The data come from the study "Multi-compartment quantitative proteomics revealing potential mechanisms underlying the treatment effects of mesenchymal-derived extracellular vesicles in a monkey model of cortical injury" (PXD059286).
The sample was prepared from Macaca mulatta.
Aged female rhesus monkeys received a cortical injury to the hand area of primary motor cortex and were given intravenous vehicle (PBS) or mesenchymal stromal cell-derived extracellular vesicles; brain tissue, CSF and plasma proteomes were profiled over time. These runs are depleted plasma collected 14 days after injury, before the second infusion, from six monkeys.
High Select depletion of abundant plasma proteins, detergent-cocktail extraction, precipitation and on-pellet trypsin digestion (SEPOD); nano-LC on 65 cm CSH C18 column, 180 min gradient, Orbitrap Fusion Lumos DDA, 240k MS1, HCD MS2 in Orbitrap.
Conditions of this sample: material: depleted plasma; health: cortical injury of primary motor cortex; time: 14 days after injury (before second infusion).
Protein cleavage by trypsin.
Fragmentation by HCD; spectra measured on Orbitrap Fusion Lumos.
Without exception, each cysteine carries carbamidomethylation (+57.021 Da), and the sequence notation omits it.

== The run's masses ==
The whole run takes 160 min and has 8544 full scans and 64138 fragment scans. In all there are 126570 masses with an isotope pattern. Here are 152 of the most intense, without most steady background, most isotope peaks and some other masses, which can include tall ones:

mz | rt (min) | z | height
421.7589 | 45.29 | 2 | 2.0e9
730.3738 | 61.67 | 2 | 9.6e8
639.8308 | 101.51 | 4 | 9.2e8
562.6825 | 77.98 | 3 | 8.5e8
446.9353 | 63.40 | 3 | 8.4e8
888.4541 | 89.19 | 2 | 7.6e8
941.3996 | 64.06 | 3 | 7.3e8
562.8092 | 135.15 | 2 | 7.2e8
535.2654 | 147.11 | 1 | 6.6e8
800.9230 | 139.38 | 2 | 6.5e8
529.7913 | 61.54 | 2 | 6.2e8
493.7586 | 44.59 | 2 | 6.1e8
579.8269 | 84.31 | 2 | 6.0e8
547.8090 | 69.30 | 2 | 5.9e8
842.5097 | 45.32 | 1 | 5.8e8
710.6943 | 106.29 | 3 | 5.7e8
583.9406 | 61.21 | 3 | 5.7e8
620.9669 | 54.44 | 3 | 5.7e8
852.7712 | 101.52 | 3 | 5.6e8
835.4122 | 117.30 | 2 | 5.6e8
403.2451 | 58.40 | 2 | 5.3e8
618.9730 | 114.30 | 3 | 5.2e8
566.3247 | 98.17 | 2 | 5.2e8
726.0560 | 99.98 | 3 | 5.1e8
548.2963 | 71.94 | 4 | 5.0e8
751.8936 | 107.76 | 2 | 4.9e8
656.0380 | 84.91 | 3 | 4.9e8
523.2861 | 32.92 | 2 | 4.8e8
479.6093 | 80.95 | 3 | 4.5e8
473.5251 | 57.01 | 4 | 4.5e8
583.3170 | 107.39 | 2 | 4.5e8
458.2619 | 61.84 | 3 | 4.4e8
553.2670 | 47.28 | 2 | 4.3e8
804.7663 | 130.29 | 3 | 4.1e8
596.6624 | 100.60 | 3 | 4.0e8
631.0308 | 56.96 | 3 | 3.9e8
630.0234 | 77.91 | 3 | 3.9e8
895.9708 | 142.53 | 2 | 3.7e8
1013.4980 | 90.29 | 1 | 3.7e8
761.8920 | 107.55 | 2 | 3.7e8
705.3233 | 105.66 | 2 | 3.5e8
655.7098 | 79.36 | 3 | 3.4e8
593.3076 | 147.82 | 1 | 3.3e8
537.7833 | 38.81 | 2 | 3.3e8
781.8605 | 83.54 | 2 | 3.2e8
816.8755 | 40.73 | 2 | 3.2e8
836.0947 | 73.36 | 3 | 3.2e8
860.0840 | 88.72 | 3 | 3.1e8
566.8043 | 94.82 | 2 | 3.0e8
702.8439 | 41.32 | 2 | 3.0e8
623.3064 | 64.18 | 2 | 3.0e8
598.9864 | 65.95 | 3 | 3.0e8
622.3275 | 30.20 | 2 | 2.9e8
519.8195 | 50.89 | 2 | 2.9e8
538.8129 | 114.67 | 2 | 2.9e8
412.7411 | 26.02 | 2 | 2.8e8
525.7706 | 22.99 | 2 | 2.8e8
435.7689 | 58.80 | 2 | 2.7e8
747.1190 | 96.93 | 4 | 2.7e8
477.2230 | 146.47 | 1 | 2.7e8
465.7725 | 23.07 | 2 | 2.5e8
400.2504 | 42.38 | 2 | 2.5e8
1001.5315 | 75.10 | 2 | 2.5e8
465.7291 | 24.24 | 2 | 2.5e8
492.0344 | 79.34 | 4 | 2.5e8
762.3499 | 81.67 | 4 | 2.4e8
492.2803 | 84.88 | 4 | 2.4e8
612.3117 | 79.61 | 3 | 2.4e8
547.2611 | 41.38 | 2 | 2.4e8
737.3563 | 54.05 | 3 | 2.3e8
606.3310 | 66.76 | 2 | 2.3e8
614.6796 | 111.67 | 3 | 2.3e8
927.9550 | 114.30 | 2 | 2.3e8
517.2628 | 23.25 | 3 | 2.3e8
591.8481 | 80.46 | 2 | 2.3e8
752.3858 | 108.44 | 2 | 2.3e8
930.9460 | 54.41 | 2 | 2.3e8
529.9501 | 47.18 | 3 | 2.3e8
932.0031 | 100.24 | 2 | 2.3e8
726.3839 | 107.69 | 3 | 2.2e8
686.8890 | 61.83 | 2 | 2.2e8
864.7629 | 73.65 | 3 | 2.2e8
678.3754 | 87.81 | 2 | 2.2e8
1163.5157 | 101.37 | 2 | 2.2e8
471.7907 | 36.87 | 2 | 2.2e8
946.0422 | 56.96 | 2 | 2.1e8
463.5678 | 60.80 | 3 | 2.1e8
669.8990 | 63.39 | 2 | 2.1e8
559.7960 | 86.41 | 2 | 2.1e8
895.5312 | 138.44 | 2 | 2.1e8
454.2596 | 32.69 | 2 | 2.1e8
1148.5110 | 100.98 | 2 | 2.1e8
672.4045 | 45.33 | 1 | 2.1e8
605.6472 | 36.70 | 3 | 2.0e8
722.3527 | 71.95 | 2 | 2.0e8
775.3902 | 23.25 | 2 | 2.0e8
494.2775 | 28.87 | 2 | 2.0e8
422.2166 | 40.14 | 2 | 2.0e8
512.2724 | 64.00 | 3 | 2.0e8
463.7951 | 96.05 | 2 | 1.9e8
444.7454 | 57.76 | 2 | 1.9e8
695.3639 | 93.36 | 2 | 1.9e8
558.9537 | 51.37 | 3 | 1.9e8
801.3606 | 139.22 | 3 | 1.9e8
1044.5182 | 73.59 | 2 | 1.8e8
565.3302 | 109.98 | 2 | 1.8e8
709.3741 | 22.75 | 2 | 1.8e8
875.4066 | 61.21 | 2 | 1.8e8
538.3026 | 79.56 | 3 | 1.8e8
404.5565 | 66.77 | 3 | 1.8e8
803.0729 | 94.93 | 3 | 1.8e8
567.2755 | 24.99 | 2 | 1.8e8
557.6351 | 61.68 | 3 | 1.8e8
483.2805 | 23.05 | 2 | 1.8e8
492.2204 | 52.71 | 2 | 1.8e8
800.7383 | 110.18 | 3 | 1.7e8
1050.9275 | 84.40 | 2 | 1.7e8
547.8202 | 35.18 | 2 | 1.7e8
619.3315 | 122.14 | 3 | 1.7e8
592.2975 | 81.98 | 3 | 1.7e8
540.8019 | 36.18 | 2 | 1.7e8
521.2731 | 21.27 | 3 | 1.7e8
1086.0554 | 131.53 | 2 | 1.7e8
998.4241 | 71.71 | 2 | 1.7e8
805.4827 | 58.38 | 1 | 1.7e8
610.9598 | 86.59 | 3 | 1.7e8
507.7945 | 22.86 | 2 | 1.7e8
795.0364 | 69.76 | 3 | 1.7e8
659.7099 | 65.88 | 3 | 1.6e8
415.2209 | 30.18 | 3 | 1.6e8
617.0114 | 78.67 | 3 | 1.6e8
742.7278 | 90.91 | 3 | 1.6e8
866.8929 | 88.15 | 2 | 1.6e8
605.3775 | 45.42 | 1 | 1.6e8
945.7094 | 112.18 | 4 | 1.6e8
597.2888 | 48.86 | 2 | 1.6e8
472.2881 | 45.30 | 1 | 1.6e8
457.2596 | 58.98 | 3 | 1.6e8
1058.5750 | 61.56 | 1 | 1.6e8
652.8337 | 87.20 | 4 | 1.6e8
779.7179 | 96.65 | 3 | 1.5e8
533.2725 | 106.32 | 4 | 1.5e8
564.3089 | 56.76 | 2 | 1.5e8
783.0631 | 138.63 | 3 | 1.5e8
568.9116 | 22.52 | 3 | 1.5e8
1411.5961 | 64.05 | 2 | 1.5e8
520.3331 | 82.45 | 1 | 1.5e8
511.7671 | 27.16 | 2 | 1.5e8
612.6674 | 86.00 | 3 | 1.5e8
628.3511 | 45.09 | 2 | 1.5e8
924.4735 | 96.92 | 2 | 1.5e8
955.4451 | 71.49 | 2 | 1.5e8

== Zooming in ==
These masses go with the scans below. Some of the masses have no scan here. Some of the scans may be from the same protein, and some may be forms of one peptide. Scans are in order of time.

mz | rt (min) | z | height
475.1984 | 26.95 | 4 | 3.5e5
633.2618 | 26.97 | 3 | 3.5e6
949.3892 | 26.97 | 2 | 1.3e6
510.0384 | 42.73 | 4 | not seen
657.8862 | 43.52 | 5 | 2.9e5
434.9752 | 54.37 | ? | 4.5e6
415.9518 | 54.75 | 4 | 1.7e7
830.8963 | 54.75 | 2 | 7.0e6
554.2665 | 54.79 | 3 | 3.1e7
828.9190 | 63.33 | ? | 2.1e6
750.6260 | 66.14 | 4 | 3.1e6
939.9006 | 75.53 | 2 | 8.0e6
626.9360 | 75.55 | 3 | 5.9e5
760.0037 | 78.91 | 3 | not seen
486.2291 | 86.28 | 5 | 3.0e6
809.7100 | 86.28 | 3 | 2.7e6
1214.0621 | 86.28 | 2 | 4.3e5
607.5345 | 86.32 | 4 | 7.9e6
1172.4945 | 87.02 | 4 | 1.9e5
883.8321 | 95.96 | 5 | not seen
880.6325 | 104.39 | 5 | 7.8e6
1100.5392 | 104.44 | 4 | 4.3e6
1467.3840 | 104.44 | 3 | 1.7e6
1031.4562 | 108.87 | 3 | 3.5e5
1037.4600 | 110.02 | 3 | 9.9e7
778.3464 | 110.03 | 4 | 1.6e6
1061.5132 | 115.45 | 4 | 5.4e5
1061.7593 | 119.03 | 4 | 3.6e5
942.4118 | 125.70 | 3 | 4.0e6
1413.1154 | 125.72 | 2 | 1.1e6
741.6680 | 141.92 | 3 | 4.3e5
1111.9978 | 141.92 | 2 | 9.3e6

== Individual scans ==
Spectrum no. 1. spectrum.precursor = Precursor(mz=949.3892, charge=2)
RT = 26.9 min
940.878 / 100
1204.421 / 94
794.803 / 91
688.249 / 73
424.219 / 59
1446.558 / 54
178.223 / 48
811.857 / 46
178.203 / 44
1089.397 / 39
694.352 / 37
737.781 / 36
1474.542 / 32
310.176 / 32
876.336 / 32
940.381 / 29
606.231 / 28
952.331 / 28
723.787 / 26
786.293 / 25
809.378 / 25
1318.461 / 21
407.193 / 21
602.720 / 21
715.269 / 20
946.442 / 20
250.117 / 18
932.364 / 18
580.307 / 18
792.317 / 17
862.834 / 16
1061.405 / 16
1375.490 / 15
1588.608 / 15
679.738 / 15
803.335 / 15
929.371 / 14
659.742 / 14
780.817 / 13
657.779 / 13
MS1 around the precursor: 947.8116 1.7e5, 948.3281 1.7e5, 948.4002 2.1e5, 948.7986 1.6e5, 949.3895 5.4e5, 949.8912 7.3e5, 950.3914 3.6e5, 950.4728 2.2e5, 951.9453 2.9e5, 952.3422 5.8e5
Match: CDSSRWCHDNGVNYK
Reliability: 0.99
Source protein: Fibronectin (FN1, G7N8U7)
Fragment ions: 310.176 is y2+ | 407.193 is y3-NH3+ | 424.219 is y3+ | 580.307 is y5+ | 602.720 is b9++ | 606.231 is b5+ | 659.742 is b10++ | 679.738 is b11-NH3++ | 688.249 is b11++ | 694.352 is y6+ | 737.781 is b12++ | 786.293 is b13-NH3++ | 792.317 is b6+ | 794.803 is b13++ | 803.335 is y13-NH3++ | 809.378 is y7+ | 811.857 is y13++ | 876.336 is b14++ | 940.381 is prec-H2O++ | 940.878 is prec-NH3++ | 946.442 is y8+ | 952.331 is b7+ | 1061.405 is a8+ | 1089.397 is b8+ | 1204.421 is b9+ | 1318.461 is b10+ | 1375.490 is b11+ | 1446.558 is a12+ | 1474.542 is b12+ | 1588.608 is b13+

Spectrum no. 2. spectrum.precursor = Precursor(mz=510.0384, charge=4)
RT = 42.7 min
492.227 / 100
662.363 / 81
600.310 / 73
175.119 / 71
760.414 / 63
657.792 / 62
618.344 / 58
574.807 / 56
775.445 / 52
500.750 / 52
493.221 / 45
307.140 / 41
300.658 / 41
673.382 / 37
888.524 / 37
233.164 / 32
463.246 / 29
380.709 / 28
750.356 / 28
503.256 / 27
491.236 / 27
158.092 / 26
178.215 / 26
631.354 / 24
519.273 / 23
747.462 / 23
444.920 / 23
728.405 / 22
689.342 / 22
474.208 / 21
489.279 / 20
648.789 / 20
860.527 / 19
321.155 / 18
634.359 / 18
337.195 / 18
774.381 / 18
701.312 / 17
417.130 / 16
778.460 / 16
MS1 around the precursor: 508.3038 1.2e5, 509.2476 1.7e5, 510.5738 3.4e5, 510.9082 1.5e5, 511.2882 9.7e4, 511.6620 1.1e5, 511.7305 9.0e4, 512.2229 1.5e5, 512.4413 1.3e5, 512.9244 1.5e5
Match: ARITGYIIKYEKPGSSPR with an M+1 precursor
Reliability: 0.90
Source protein: Fibronectin (FN1, G7N8U7)
Fragment ions: 158.092 is y1-NH3+ | 175.119 is y1+ | 300.658 is y6++ | 503.256 is y5+ | 574.807 is y10++ | 600.310 is y6+ | 631.354 is y11++ | 662.363 is b6+ | 728.405 is y7+ | 760.414 is y13-H2O++ | 775.445 is b7+ | 888.524 is b8+

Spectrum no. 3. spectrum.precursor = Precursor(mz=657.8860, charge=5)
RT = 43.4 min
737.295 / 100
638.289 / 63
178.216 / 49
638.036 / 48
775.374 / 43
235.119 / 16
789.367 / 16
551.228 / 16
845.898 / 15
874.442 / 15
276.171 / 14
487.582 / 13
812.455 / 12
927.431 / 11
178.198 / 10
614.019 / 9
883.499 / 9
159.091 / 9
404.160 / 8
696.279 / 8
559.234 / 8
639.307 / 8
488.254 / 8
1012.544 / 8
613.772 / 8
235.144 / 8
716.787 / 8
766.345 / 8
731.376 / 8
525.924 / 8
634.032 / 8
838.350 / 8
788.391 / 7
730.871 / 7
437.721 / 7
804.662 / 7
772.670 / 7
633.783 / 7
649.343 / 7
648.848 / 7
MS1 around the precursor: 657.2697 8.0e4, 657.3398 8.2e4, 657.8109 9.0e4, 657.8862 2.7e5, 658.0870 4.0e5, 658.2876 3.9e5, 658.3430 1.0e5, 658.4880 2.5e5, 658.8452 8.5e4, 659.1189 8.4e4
Match: GEFKCDPHEATCYDDGKTYHVGEQWQK
Reliability: 0.90
Source protein: Fibronectin (FN1, G7N8U7)
Fragment ions: 159.091 is imm. W | 404.160 is internal-KCD | 437.721 is y7++ | 487.582 is y12+++ | 525.924 is y13+++ | 551.228 is internal-FKCD | 696.279 is internal-PHEATC | 716.787 is b12++ | 730.871 is y12++ | 731.376 is y12++ M+1 | 737.295 is b6+ | 775.374 is y6+ | 788.391 is y13++ | 804.662 is b20+++ | 845.898 is y14++ | 874.442 is y7+ | 927.431 is y15++

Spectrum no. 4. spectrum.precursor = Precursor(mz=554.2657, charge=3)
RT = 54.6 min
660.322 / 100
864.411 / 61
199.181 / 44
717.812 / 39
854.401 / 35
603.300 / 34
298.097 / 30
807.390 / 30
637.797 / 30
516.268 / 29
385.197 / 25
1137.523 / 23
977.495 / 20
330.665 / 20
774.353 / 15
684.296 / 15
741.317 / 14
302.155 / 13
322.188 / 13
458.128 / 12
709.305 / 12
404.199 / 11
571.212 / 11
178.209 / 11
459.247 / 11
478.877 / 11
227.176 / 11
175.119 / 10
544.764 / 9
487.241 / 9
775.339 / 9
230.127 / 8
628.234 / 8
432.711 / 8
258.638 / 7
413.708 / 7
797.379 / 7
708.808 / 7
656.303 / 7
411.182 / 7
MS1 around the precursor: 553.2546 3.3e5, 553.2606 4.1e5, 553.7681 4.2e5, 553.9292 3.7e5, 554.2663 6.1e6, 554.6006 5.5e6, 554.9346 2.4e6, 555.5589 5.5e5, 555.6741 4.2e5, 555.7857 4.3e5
Match: LLCHCLGFGSGHFR
Reliability: 0.99
Source protein: Fibronectin (FN1, G7N8U7)
Fragment ions: 175.119 is y1+ | 199.181 is a2+ | 227.176 is b2+ | 230.127 is y3++ | 258.638 is y4++ | 298.097 is internal-CH | 302.155 is y5++ | 322.188 is y2+ | 330.665 is y6++ | 404.199 is y7++ | 411.182 is internal-LCH | 432.711 is y8++ | 458.128 is internal-CHC | 459.247 is y3+ | 478.877 is y12+++ | 516.268 is y4+ | 571.212 is internal-LCHC | 603.300 is y5+ | 637.797 is y11++ | 656.303 is a5+ | 660.322 is y6+ | 684.296 is b5+ | 708.808 is y12-H2O++ | 709.305 is y12-NH3++ | 717.812 is y12++ | 774.353 is y13++ | 797.379 is b6+ | 807.390 is y7+ | 854.401 is b7+ | 864.411 is y8+ | 977.495 is y9+ | 1137.523 is y10+

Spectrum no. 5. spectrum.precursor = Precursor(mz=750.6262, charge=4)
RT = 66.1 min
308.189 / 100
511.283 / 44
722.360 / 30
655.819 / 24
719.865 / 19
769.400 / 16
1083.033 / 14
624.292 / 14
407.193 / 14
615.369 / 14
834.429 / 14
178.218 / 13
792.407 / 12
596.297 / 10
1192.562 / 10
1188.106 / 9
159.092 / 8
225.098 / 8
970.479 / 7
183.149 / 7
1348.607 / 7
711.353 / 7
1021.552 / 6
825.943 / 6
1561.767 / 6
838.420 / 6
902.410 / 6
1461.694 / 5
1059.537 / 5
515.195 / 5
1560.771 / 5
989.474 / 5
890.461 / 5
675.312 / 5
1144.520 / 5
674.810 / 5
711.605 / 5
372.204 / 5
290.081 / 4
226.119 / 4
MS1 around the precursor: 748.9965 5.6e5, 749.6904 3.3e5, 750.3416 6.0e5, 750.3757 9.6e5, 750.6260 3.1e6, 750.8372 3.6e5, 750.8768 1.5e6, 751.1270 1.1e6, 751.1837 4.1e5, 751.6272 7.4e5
Match: GVGWSHPLPQCEIVKCEPPPDIRNGR with an M+1 precursor
Reliability: 0.90
Source protein: C4b-binding protein alpha chain (EGK_01711, G7MEQ0)
Fragment ions: 159.092 is imm. W | 225.098 is internal-SH | 226.119 is internal-PQ | 290.081 is internal-CE | 308.189 is y5++ | 407.193 is internal-PPPD | 511.283 is y9++ | 515.195 is internal-PQCE | 596.297 is a6+ | 615.369 is y5+ | 624.292 is b6+ | 655.819 is y11++ | 674.810 is b12++ | 675.312 is b12++ M+1 | 711.353 is y12-NH3++ | 719.865 is y12++ | 722.360 is y18+++ | 769.400 is y13++ | 792.407 is y20+++ | 825.943 is y14++ | 834.429 is b8+ | 890.461 is y15++ | 970.479 is y16++ | 989.474 is b17++ | 1021.552 is y9+ | 1059.537 is b10+ | 1083.033 is y18++ | 1188.106 is y20++ | 1192.562 is b21++ | 1348.607 is b12+ | 1461.694 is b13+ | 1560.771 is b14+ | 1561.767 is b14+ M+1

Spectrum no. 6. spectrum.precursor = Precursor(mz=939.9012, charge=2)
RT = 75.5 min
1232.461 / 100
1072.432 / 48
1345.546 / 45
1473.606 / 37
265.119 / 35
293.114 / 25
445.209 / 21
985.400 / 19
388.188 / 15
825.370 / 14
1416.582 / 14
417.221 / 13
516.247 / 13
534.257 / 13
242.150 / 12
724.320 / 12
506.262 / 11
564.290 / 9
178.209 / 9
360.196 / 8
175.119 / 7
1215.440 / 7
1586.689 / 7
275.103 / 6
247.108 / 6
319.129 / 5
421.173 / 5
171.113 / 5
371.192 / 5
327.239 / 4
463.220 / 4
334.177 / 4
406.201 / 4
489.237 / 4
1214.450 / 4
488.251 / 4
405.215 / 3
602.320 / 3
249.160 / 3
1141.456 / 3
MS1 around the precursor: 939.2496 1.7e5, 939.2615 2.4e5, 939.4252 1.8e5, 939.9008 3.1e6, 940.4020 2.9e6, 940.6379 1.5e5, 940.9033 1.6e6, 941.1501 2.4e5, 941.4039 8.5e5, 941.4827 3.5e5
Match: EYLGAICSCTCFGGQR
Reliability: 0.99
Source protein: Fibronectin (FN1, G7N8U7)
Fragment ions: 171.113 is internal-LG | 175.119 is y1+ | 242.150 is internal-LGA | 265.119 is a2+ | 275.103 is b2-H2O+ | 293.114 is b2+ | 334.177 is internal-YLG | 360.196 is y3+ | 388.188 is b3-H2O+ | 405.215 is internal-YLGA | 406.201 is b3+ | 417.221 is y4+ | 445.209 is b4-H2O+ | 463.220 is b4+ | 506.262 is a5+ | 516.247 is b5-H2O+ | 534.257 is b5+ | 564.290 is y5+ | 724.320 is y6+ | 825.370 is y7+ | 985.400 is y8+ | 1072.432 is y9+ | 1214.450 is y10-H2O+ | 1215.440 is y10-NH3+ | 1232.461 is y10+ | 1345.546 is y11+ | 1416.582 is y12+ | 1473.606 is y13+ | 1586.689 is y14+

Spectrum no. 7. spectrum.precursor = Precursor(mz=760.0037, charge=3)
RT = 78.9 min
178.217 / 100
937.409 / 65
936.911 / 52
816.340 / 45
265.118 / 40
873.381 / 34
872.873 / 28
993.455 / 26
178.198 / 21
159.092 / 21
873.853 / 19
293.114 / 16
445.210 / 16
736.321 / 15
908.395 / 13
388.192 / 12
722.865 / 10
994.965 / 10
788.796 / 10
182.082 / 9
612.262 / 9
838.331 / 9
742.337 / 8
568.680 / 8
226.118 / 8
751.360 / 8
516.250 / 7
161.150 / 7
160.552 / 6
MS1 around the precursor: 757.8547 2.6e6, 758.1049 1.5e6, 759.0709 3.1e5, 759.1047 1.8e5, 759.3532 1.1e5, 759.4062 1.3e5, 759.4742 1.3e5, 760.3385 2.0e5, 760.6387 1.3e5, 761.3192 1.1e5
Match: EYLGAICSCTCFGGQRGWR
Reliability: 0.90
Source protein: Fibronectin (FN1, G7N8U7)
Fragment ions: 159.092 is imm. W | 265.118 is a2+ | 293.114 is b2+ | 388.192 is b3-H2O+ | 445.210 is b4-H2O+ | 516.250 is b5-H2O+ | 736.321 is y12++ | 816.340 is y13++ | 872.873 is y14++ | 873.381 is y14++ M+1 | 908.395 is y15++ | 936.911 is y16++ | 937.409 is y16++ M+1 | 993.455 is y17++

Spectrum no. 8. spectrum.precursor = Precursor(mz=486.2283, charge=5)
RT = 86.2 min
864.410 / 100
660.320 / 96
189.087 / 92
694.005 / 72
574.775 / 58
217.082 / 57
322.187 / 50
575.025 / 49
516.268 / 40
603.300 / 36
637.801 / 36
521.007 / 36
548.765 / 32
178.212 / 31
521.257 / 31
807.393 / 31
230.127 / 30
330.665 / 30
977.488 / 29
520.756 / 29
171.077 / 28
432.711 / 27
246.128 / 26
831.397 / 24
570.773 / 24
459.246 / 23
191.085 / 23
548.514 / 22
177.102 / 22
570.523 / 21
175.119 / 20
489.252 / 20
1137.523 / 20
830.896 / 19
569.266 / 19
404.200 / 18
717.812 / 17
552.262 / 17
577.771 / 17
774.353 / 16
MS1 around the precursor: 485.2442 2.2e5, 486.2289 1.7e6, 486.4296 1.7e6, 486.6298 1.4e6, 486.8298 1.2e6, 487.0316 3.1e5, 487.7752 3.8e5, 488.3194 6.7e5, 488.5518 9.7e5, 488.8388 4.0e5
Against scan 4, the neutral mass is about 766.33 Da heavier. Shared peaks include scan 4's y7++, y8+, y8++, y9+, y10+, y11++, y12++ and y13++.
Match: MSESGFKLLCHCLGFGSGHFR
Reliability: 0.99
Source protein: Fibronectin (FN1, G7N8U7)
Fragment ions: 175.119 is y1+ | 189.087 is internal-SE-CO | 191.085 is a2+ | 217.082 is internal-SE | 230.127 is y3++ | 322.187 is y2+ | 330.665 is y6++ | 404.200 is y7++ | 432.711 is y8++ | 459.246 is y3+ | 489.252 is y9++ | 516.268 is y4+ | 569.266 is y10++ | 603.300 is y5+ | 637.801 is y11++ | 660.320 is y6+ | 694.005 is y18+++ | 717.812 is y12++ | 774.353 is y13++ | 807.393 is y7+ | 830.896 is y14++ | 831.397 is y14++ M+1 | 864.410 is y8+ | 977.488 is y9+ | 1137.523 is y10+

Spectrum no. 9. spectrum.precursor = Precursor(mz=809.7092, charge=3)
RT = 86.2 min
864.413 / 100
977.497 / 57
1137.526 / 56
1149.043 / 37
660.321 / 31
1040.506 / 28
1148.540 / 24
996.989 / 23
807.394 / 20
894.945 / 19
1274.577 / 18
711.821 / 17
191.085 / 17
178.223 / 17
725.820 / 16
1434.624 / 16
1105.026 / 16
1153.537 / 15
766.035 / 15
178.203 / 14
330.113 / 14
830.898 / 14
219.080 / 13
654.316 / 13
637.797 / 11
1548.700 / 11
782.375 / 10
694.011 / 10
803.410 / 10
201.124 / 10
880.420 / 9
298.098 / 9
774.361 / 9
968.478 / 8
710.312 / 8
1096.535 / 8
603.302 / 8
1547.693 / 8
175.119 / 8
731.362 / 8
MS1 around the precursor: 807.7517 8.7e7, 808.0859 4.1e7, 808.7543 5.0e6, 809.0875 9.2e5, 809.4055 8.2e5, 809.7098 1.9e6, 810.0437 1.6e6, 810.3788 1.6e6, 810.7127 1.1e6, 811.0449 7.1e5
Same neutral mass as scan 8, in a different charge state and at about the same time. Shared peaks include scan 8's y7+, y8+, y9+, y10+, y11++, y13++, y14++ and y18+++.
Match: MSESGFKLLCHCLGFGSGHFR
Reliability: 0.99
Source protein: Fibronectin (FN1, G7N8U7)
Fragment ions: 175.119 is y1+ | 191.085 is a2+ | 219.080 is b2+ | 298.098 is internal-CH | 330.113 is b3-H2O+ | 603.302 is y5+ | 637.797 is y11++ | 660.321 is y6+ | 694.011 is y18+++ | 725.820 is b12++ | 766.035 is y20+++ | 774.361 is y13++ | 807.394 is y7+ | 830.898 is y14++ | 864.413 is y8+ | 880.420 is b8+ | 894.945 is y15++ | 968.478 is y16++ | 977.497 is y9+ | 996.989 is y17++ | 1040.506 is y18++ | 1105.026 is y19++ | 1137.526 is y10+ | 1148.540 is y20++ | 1149.043 is y20++ M+1 | 1153.537 is b10+ | 1274.577 is y11+ | 1434.624 is y12+ | 1547.693 is y13+ | 1548.700 is y13+ M+1

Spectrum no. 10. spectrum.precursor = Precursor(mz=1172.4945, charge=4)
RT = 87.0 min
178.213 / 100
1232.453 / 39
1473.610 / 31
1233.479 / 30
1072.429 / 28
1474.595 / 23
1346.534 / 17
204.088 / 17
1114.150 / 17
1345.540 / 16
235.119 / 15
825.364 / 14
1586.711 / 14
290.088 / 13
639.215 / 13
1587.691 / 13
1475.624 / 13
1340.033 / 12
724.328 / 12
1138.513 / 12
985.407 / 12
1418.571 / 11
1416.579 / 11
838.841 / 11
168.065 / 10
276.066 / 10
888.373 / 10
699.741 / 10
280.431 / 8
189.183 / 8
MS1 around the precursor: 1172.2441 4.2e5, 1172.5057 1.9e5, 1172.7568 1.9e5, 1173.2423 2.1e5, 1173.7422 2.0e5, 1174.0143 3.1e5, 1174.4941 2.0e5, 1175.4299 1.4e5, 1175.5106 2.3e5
Match: CDPHEATCYDDGKTYHVGEQWQKEYLGAICSCTCFGGQR with an M+3 precursor
Reliability: 0.85
Source protein: Fibronectin (FN1, G7N8U7)
Fragment ions: 276.066 is b2+ | 639.215 is b5+ | 724.328 is y6+ | 825.364 is y7+ | 985.407 is y8+ | 1072.429 is y9+ | 1232.453 is y10+ | 1345.540 is y11+ | 1346.534 is y11+ M+1 | 1416.579 is y12+ | 1473.610 is y13+ | 1586.711 is y14+

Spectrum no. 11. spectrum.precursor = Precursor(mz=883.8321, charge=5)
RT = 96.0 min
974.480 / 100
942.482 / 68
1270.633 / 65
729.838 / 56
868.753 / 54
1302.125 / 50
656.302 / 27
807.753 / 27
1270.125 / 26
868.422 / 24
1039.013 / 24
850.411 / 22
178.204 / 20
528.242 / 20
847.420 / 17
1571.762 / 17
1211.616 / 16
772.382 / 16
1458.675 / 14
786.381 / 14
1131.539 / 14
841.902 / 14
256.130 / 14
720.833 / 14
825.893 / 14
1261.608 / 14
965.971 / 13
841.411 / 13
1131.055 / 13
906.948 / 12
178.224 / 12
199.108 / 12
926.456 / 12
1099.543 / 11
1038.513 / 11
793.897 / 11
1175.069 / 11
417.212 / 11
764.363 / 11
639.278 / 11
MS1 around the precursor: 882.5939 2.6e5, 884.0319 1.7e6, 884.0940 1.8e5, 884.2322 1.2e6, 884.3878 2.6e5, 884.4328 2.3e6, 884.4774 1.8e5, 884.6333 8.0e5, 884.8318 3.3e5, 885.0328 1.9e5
Match: TPFITHPGYDTGNGIQLPGTSGQQPTVGQQM[+15.9949]IFEEHGFRR
Reliability: 0.60
Source protein: Fibronectin (FN1, G7N8U7), if the peptide is right
Fragment ions: 199.108 is b2+ | 256.130 is internal-PGT | 528.242 is internal-PGTSGQ | 720.833 is b14-H2O++ | 729.838 is b14++ | 786.381 is b15++ | 793.897 is y13-CH4SO++ | 825.893 is y13++ | 841.411 is b16-H2O++ | 841.902 is b16-NH3++ | 850.411 is b16++ | 868.422 is y23+++ | 868.753 is y23+++ M+1 | 906.948 is b17++ | 942.482 is y16-CH4SO++ | 965.971 is y16-NH3++ | 974.480 is y16++ | 1038.513 is y17++ | 1039.013 is y17++ M+1 | 1131.055 is y19++ | 1270.125 is y23-CH4SO++ | 1270.633 is y23-CH4SO++ M+1 | 1302.125 is y23++ | 1458.675 is b14+ | 1571.762 is b15+

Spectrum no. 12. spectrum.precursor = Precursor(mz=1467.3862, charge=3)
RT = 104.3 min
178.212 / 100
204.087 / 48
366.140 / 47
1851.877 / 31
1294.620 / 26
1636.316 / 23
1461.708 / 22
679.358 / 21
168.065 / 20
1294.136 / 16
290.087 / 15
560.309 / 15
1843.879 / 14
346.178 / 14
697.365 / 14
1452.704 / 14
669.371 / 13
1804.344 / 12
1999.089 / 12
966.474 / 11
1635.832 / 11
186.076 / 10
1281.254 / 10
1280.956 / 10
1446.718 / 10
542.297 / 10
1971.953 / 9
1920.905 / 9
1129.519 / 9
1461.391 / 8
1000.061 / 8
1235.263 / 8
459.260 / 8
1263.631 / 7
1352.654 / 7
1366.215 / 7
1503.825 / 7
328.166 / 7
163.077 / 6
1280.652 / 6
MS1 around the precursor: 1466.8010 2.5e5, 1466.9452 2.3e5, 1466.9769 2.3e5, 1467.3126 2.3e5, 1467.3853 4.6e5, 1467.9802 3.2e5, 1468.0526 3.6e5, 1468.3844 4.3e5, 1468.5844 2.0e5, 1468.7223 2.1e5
Match: TPFITHPGYDTGNGIQLPGTSGQQPTVGQQMIFEEHGFRR with an M+1 precursor
Reliability: 0.55
Source protein: Fibronectin (FN1, G7N8U7), if the peptide is right
Fragment ions: 328.166 is b3-H2O+ | 346.178 is b3+ | 459.260 is b4+ | 542.297 is b5-H2O+ | 560.309 is b5+ | 669.371 is a6+ | 679.358 is b6-H2O+ | 697.365 is b6+ | 966.474 is y16++ | 1129.519 is b10+ | 1294.136 is y23++ | 1461.391 is prec-NH3+++ | 1635.832 is y30++ | 1851.877 is y34++

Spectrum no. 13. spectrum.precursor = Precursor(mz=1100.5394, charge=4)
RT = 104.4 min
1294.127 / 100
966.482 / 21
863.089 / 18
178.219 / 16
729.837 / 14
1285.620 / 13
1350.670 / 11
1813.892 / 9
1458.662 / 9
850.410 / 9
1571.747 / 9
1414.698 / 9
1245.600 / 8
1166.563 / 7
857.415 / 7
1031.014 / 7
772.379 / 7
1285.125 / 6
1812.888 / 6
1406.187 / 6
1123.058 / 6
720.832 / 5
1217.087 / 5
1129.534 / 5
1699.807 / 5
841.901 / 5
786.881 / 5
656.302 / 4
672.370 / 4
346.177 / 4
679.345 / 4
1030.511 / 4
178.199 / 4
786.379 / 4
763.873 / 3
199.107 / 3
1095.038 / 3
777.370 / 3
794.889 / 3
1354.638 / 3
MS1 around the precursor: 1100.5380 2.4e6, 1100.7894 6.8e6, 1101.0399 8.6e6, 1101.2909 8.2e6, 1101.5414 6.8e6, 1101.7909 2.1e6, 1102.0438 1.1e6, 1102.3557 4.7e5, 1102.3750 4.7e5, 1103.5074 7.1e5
Match: TPFITHPGYDTGNGIQLPGTSGQQPTVGQQMIFEEHGFRR
Reliability: 0.90
Source protein: Fibronectin (FN1, G7N8U7)
Fragment ions: 199.107 is b2+ | 346.177 is b3+ | 672.370 is y5+ | 720.832 is b14-H2O++ | 729.837 is b14++ | 777.370 is b15-H2O++ | 786.379 is b15++ | 786.881 is b15++ M+1 | 841.901 is b16-NH3++ | 850.410 is b16++ | 863.089 is y23+++ | 966.482 is y16++ | 1030.511 is y17++ | 1031.014 is y17++ M+1 | 1123.058 is y19++ | 1129.534 is b10+ | 1166.563 is y20++ | 1217.087 is y21++ | 1245.600 is y22++ | 1285.125 is y23-H2O++ | 1285.620 is y23-NH3++ | 1294.127 is y23++ | 1350.670 is y24++ | 1406.187 is y25-NH3++ | 1414.698 is y25++ | 1458.662 is b14+ | 1571.747 is b15+ | 1699.807 is b16+ | 1812.888 is b17+ | 1813.892 is b17+ M+1

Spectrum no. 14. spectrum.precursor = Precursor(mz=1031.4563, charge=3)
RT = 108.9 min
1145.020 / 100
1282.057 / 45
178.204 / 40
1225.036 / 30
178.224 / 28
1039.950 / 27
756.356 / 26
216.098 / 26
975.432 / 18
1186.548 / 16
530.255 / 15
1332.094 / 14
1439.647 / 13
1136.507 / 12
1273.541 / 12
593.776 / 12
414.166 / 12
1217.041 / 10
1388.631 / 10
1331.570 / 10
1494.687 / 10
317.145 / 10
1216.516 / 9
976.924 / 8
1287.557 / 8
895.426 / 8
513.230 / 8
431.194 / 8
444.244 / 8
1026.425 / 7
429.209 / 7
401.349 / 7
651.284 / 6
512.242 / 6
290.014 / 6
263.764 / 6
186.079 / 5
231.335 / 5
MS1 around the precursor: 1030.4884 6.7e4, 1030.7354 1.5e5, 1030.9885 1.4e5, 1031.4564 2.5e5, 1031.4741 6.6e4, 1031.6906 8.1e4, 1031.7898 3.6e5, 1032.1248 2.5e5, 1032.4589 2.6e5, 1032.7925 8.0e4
Match: TNTNVNCPIECFMPLDVQADRED[-18.0106]SRE
Reliability: 0.10
Other possibilities: TNTNVNCPIECFMPLDVQAD[-18.0106]REDSRE 0.10; TNTNVNCPIECFMPLDVQADREDS[-18.0106]RE 0.10
The doubt is over which residue is modified.
Source protein: Fibronectin (FN1, G7N8U7), if the peptide is right
Fragment ions (first sequence): 216.098 is b2+ | 317.145 is b3+ | 414.166 is b4-NH3+ | 429.209 is internal-NTNV | 431.194 is b4+ | 512.242 is b5-H2O+ | 513.230 is b5-NH3+ | 530.255 is b5+ | 593.776 is y10++ | 651.284 is y11++ | 756.356 is y13++ | 895.426 is y15++ | 975.432 is y16++ | 1039.950 is y17++ | 1136.507 is y19-NH3++ | 1145.020 is y19++ | 1186.548 is y10+ | 1216.516 is y20-NH3++ | 1225.036 is y20++ | 1273.541 is y21-NH3++ | 1282.057 is y21++ | 1331.570 is y22++ | 1388.631 is y23++ | 1494.687 is y13-NH3+

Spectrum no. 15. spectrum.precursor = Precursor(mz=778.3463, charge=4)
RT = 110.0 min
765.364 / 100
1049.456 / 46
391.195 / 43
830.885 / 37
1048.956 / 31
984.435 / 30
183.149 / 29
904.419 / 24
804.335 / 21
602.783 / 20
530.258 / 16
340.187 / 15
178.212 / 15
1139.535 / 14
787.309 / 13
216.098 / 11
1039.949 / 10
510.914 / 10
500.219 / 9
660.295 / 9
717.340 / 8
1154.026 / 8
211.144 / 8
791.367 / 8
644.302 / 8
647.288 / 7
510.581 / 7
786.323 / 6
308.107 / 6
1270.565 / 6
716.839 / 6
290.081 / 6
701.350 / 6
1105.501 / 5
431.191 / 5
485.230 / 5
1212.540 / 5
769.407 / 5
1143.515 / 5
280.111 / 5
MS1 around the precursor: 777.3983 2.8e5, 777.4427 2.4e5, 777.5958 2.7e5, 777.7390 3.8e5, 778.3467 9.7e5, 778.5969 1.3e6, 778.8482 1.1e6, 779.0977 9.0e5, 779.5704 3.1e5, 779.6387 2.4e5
Match: TNTNVNCPIECFMPLDVQADREDSRE
Reliability: 0.99
Source protein: Fibronectin (FN1, G7N8U7)
Fragment ions: 183.149 is internal-PI-CO | 211.144 is internal-PI | 216.098 is b2+ | 280.111 is internal-CF-CO | 290.081 is internal-EC | 308.107 is internal-CF | 340.187 is internal-PIE | 391.195 is y3+ | 431.191 is b4+ | 500.219 is internal-CPIE | 510.581 is y13+++ | 510.914 is y13+++ M+1 | 530.258 is b5+ | 602.783 is y10++ | 644.302 is b6+ | 647.288 is internal-PIECF | 660.295 is y11++ | 716.839 is y12++ | 717.340 is y12++ M+1 | 765.364 is y13++ | 786.323 is b7-H2O+ | 787.309 is b7-NH3+ | 791.367 is y6+ | 804.335 is b7+ | 830.885 is y14++ | 904.419 is y15++ | 984.435 is y16++ | 1039.949 is y17-H2O++ | 1048.956 is y17++ | 1049.456 is y17++ M+1 | 1105.501 is y9+ | 1143.515 is b10+ | 1154.026 is y19++

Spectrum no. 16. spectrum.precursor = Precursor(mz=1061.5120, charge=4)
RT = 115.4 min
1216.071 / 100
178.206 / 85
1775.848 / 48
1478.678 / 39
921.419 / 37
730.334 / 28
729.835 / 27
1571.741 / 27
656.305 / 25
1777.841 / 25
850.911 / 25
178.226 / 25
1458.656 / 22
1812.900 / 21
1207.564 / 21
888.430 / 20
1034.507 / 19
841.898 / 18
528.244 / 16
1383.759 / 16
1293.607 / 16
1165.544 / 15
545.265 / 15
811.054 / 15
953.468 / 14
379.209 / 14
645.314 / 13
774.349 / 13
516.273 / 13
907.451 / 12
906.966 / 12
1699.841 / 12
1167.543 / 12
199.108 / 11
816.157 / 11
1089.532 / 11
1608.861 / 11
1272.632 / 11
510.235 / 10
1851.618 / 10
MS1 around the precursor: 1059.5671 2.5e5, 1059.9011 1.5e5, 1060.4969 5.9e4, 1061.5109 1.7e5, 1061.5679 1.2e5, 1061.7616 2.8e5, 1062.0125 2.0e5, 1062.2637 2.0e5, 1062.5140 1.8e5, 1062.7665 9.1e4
Compared with scan 13, the neutral mass is about 156.11 Da lighter. The peaks in common include scan 13's b2+, b14+, b14++, b15+, b16+ and b17+. Shifted by that mass, divided by the ion's charge: scan 13's y5+ to 516.273 (y4+ here), y16++ to 888.430 (y15++ here), y22++ to 1167.543 (y21++ here), y23++ to 1216.071 (y22++ here), y23+++ to 811.054 (y22+++ here).
Match: TPFITHPGYDTGNGIQLPGTSGQQPTVGQQMIFEEHGFR
Reliability: 0.90
Source protein: Fibronectin (FN1, G7N8U7)
Fragment ions: 199.108 is b2+ | 379.209 is y3+ | 516.273 is y4+ | 528.244 is internal-PGTSGQ | 645.314 is y5+ | 729.835 is b14++ | 730.334 is b14++ M+1 | 774.349 is y6+ | 811.054 is y22+++ | 841.898 is b16-NH3++ | 888.430 is y15++ | 906.966 is b17++ | 921.419 is y7+ | 1034.507 is y8+ | 1165.544 is y9+ | 1167.543 is y21++ | 1207.564 is y22-NH3++ | 1216.071 is y22++ | 1272.632 is y23++ | 1293.607 is y10+ | 1458.656 is b14+ | 1478.678 is y12+ | 1571.741 is b15+ | 1699.841 is b16+ | 1775.848 is y15+ | 1812.900 is b17+

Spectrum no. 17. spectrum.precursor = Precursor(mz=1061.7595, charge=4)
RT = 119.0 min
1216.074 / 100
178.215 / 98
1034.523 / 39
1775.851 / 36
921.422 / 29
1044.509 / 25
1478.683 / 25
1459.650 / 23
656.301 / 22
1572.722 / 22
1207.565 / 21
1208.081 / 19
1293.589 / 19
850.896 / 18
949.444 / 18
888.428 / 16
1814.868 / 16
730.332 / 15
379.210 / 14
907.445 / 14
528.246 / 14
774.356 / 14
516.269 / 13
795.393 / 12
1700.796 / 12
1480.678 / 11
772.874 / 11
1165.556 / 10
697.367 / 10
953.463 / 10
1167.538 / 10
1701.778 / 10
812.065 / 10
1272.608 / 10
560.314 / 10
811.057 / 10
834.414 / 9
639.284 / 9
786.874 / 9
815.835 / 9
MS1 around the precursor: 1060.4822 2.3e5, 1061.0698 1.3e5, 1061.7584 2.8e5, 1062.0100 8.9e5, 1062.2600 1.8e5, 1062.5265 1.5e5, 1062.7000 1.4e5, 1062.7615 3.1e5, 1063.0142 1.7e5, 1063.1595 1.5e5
Relative to scan 16, this peptide measures about 0.99 Da heavier. The peaks in common include that scan's y10+, y12+, y15+, y15++, y21++, y22++, y22+++ and y23++. Moved by the same mass, divided by the ion's charge: scan 16's b14+ to 1459.650, b14++ to 730.332, b15+ to 1572.722, b16+ to 1700.796, b17++ to 907.445.
Match: TPFITHPGYDTGN[+0.9840]GIQLPGTSGQQPTVGQQMIFEEHGFR
Reliability: 0.70
Source protein: Fibronectin (FN1, G7N8U7), if the peptide is right
Fragment ions: 379.210 is y3+ | 516.269 is y4+ | 528.246 is internal-PGTSGQ | 560.314 is b5+ | 697.367 is b6+ | 730.332 is b14++ | 774.356 is y6+ | 786.874 is b15++ | 811.057 is y22+++ | 850.896 is b16++ | 888.428 is y15++ | 907.445 is b17++ | 921.422 is y7+ | 1034.523 is y8+ | 1165.556 is y9+ | 1167.538 is y21++ | 1207.565 is y22-NH3++ | 1216.074 is y22++ | 1272.608 is y23++ | 1293.589 is y10+ | 1459.650 is b14+ | 1478.683 is y12+ | 1572.722 is b15+ | 1700.796 is b16+ | 1775.851 is y15+

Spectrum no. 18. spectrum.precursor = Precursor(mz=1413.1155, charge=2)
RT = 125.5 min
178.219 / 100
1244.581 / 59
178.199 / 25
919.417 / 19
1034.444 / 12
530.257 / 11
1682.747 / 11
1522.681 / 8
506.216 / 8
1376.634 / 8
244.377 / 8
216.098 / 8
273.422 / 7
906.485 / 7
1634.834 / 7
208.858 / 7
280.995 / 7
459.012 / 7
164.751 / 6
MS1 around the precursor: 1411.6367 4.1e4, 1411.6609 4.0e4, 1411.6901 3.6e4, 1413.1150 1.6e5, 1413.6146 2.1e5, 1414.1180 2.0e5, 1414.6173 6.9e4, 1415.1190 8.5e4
Compared with scan 15, the neutral mass is about 285.14 Da lighter. Shared peaks include that scan's b2+ and b5+. Moved by the same mass: that scan's y6+ to 506.216 (y4+ here).
Match: TNTNVNCPIECFMPLDVQADREDS
Reliability: 0.90
Source protein: Fibronectin (FN1, G7N8U7)
Fragment ions: 216.098 is b2+ | 506.216 is y4+ | 530.257 is b5+ | 919.417 is y8+ | 1034.444 is y9+ | 1244.581 is y11+ | 1522.681 is y13+ | 1682.747 is y14+

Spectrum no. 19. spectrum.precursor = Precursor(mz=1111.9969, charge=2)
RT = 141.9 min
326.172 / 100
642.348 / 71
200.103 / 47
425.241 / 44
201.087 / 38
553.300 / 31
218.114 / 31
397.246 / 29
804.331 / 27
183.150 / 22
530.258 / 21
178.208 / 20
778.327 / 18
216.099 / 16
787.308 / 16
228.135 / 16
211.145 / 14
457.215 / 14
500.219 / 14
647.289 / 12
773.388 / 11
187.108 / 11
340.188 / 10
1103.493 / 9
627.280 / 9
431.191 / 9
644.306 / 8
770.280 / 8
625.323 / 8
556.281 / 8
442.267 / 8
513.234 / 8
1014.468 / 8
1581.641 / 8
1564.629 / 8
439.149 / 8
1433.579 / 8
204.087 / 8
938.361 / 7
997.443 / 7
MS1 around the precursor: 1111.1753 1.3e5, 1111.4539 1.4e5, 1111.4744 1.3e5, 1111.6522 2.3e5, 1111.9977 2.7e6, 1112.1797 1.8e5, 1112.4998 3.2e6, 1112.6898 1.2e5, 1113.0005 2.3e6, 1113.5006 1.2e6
Relative to scan 18, the neutral mass is about 602.24 Da lighter. The peaks in common include that scan's b2+ and b5+. Moved by the same mass: scan 18's y11+ to 642.348 (y6+ here).
Match: TNTNVNCPIECFMPLDVQA
Reliability: 0.99
Source protein: Fibronectin (FN1, G7N8U7)
Fragment ions: 183.150 is internal-PI-CO | 200.103 is y2-H2O+ | 201.087 is y2-NH3+ | 211.145 is internal-PI | 216.099 is b2+ | 218.114 is y2+ | 228.135 is internal-VQ | 326.172 is internal-PLD | 340.188 is internal-PIE | 425.241 is internal-PLDV | 431.191 is b4+ | 439.149 is internal-CFM | 457.215 is internal-MPLD | 500.219 is internal-CPIE | 513.234 is b5-NH3+ | 530.258 is b5+ | 553.300 is internal-PLDVQ | 625.323 is y6-NH3+ | 627.280 is b6-NH3+ | 642.348 is y6+ | 644.306 is b6+ | 647.289 is internal-PIECF | 773.388 is y7+ | 778.327 is internal-PIECFM | 787.308 is b7-NH3+ | 804.331 is b7+ | 997.443 is b9-NH3+ | 1014.468 is b9+ | 1103.493 is prec-NH3++ | 1433.579 is b12-NH3+ | 1564.629 is b13-NH3+ | 1581.641 is b13+

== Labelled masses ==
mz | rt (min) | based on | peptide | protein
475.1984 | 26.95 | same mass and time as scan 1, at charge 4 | CDSSRWCHDNGVNYK | FN1
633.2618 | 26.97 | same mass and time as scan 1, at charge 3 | CDSSRWCHDNGVNYK | FN1
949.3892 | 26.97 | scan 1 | CDSSRWCHDNGVNYK | FN1
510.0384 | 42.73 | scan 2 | ARITGYIIKYEKPGSSPR with an M+1 precursor | FN1
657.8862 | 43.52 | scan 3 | GEFKCDPHEATCYDDGKTYHVGEQWQK | FN1
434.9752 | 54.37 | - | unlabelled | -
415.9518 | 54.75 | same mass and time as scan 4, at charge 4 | LLCHCLGFGSGHFR | FN1
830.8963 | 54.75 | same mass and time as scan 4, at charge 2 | LLCHCLGFGSGHFR | FN1
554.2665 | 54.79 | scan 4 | LLCHCLGFGSGHFR | FN1
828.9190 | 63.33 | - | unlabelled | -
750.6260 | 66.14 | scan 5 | GVGWSHPLPQCEIVKCEPPPDIRNGR with an M+1 precursor | C4b-binding protein alpha chain (G7MEQ0)
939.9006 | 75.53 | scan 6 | EYLGAICSCTCFGGQR | FN1
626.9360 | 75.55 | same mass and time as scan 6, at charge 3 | EYLGAICSCTCFGGQR | FN1
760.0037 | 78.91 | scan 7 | EYLGAICSCTCFGGQRGWR | FN1
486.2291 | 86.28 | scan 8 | MSESGFKLLCHCLGFGSGHFR | FN1
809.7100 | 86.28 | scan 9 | MSESGFKLLCHCLGFGSGHFR | FN1
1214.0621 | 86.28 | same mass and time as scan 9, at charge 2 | MSESGFKLLCHCLGFGSGHFR | FN1
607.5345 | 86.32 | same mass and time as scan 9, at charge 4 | MSESGFKLLCHCLGFGSGHFR | FN1
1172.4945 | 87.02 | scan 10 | CDPHEATCYDDGKTYHVGEQWQKEYLGAICSCTCFGGQR with an M+3 precursor | FN1
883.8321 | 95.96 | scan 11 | TPFITHPGYDTGNGIQLPGTSGQQPTVGQQM[+15.9949]IFEEHGFRR (uncertain) | FN1, if the peptide is right
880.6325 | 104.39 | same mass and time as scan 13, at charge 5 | TPFITHPGYDTGNGIQLPGTSGQQPTVGQQMIFEEHGFRR | FN1
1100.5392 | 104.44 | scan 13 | TPFITHPGYDTGNGIQLPGTSGQQPTVGQQMIFEEHGFRR | FN1
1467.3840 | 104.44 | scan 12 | TPFITHPGYDTGNGIQLPGTSGQQPTVGQQMIFEEHGFRR with an M+1 precursor (uncertain) | FN1, if the peptide is right
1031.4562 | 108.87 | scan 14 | TNTNVNCPIECFMPLDVQADRED[-18.0106]SRE (only a guess) | FN1, if the peptide is right
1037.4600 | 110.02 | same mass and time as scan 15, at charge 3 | TNTNVNCPIECFMPLDVQADREDSRE | FN1
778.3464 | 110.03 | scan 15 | TNTNVNCPIECFMPLDVQADREDSRE | FN1
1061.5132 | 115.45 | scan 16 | TPFITHPGYDTGNGIQLPGTSGQQPTVGQQMIFEEHGFR | FN1
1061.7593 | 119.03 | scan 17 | TPFITHPGYDTGN[+0.9840]GIQLPGTSGQQPTVGQQMIFEEHGFR (uncertain) | FN1, if the peptide is right
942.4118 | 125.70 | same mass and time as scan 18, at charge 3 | TNTNVNCPIECFMPLDVQADREDS | FN1
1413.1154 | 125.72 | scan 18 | TNTNVNCPIECFMPLDVQADREDS | FN1
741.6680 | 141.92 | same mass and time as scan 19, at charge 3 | TNTNVNCPIECFMPLDVQA | FN1
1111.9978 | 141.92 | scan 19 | TNTNVNCPIECFMPLDVQA | FN1

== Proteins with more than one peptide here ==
- Scans 1, 2, 3, 4, 6, 7, 8, 9, 10, 13, 15, 16, 18 and 19: 13 peptides of Fibronectin (FN1, G7N8U7). These scans cover residues 2019-2036, 2111-2150, 2315-2350, 2375-2420 and 2452-2477 of its 2477 residues. Scans 11, 12, 14 and 17 may belong here too.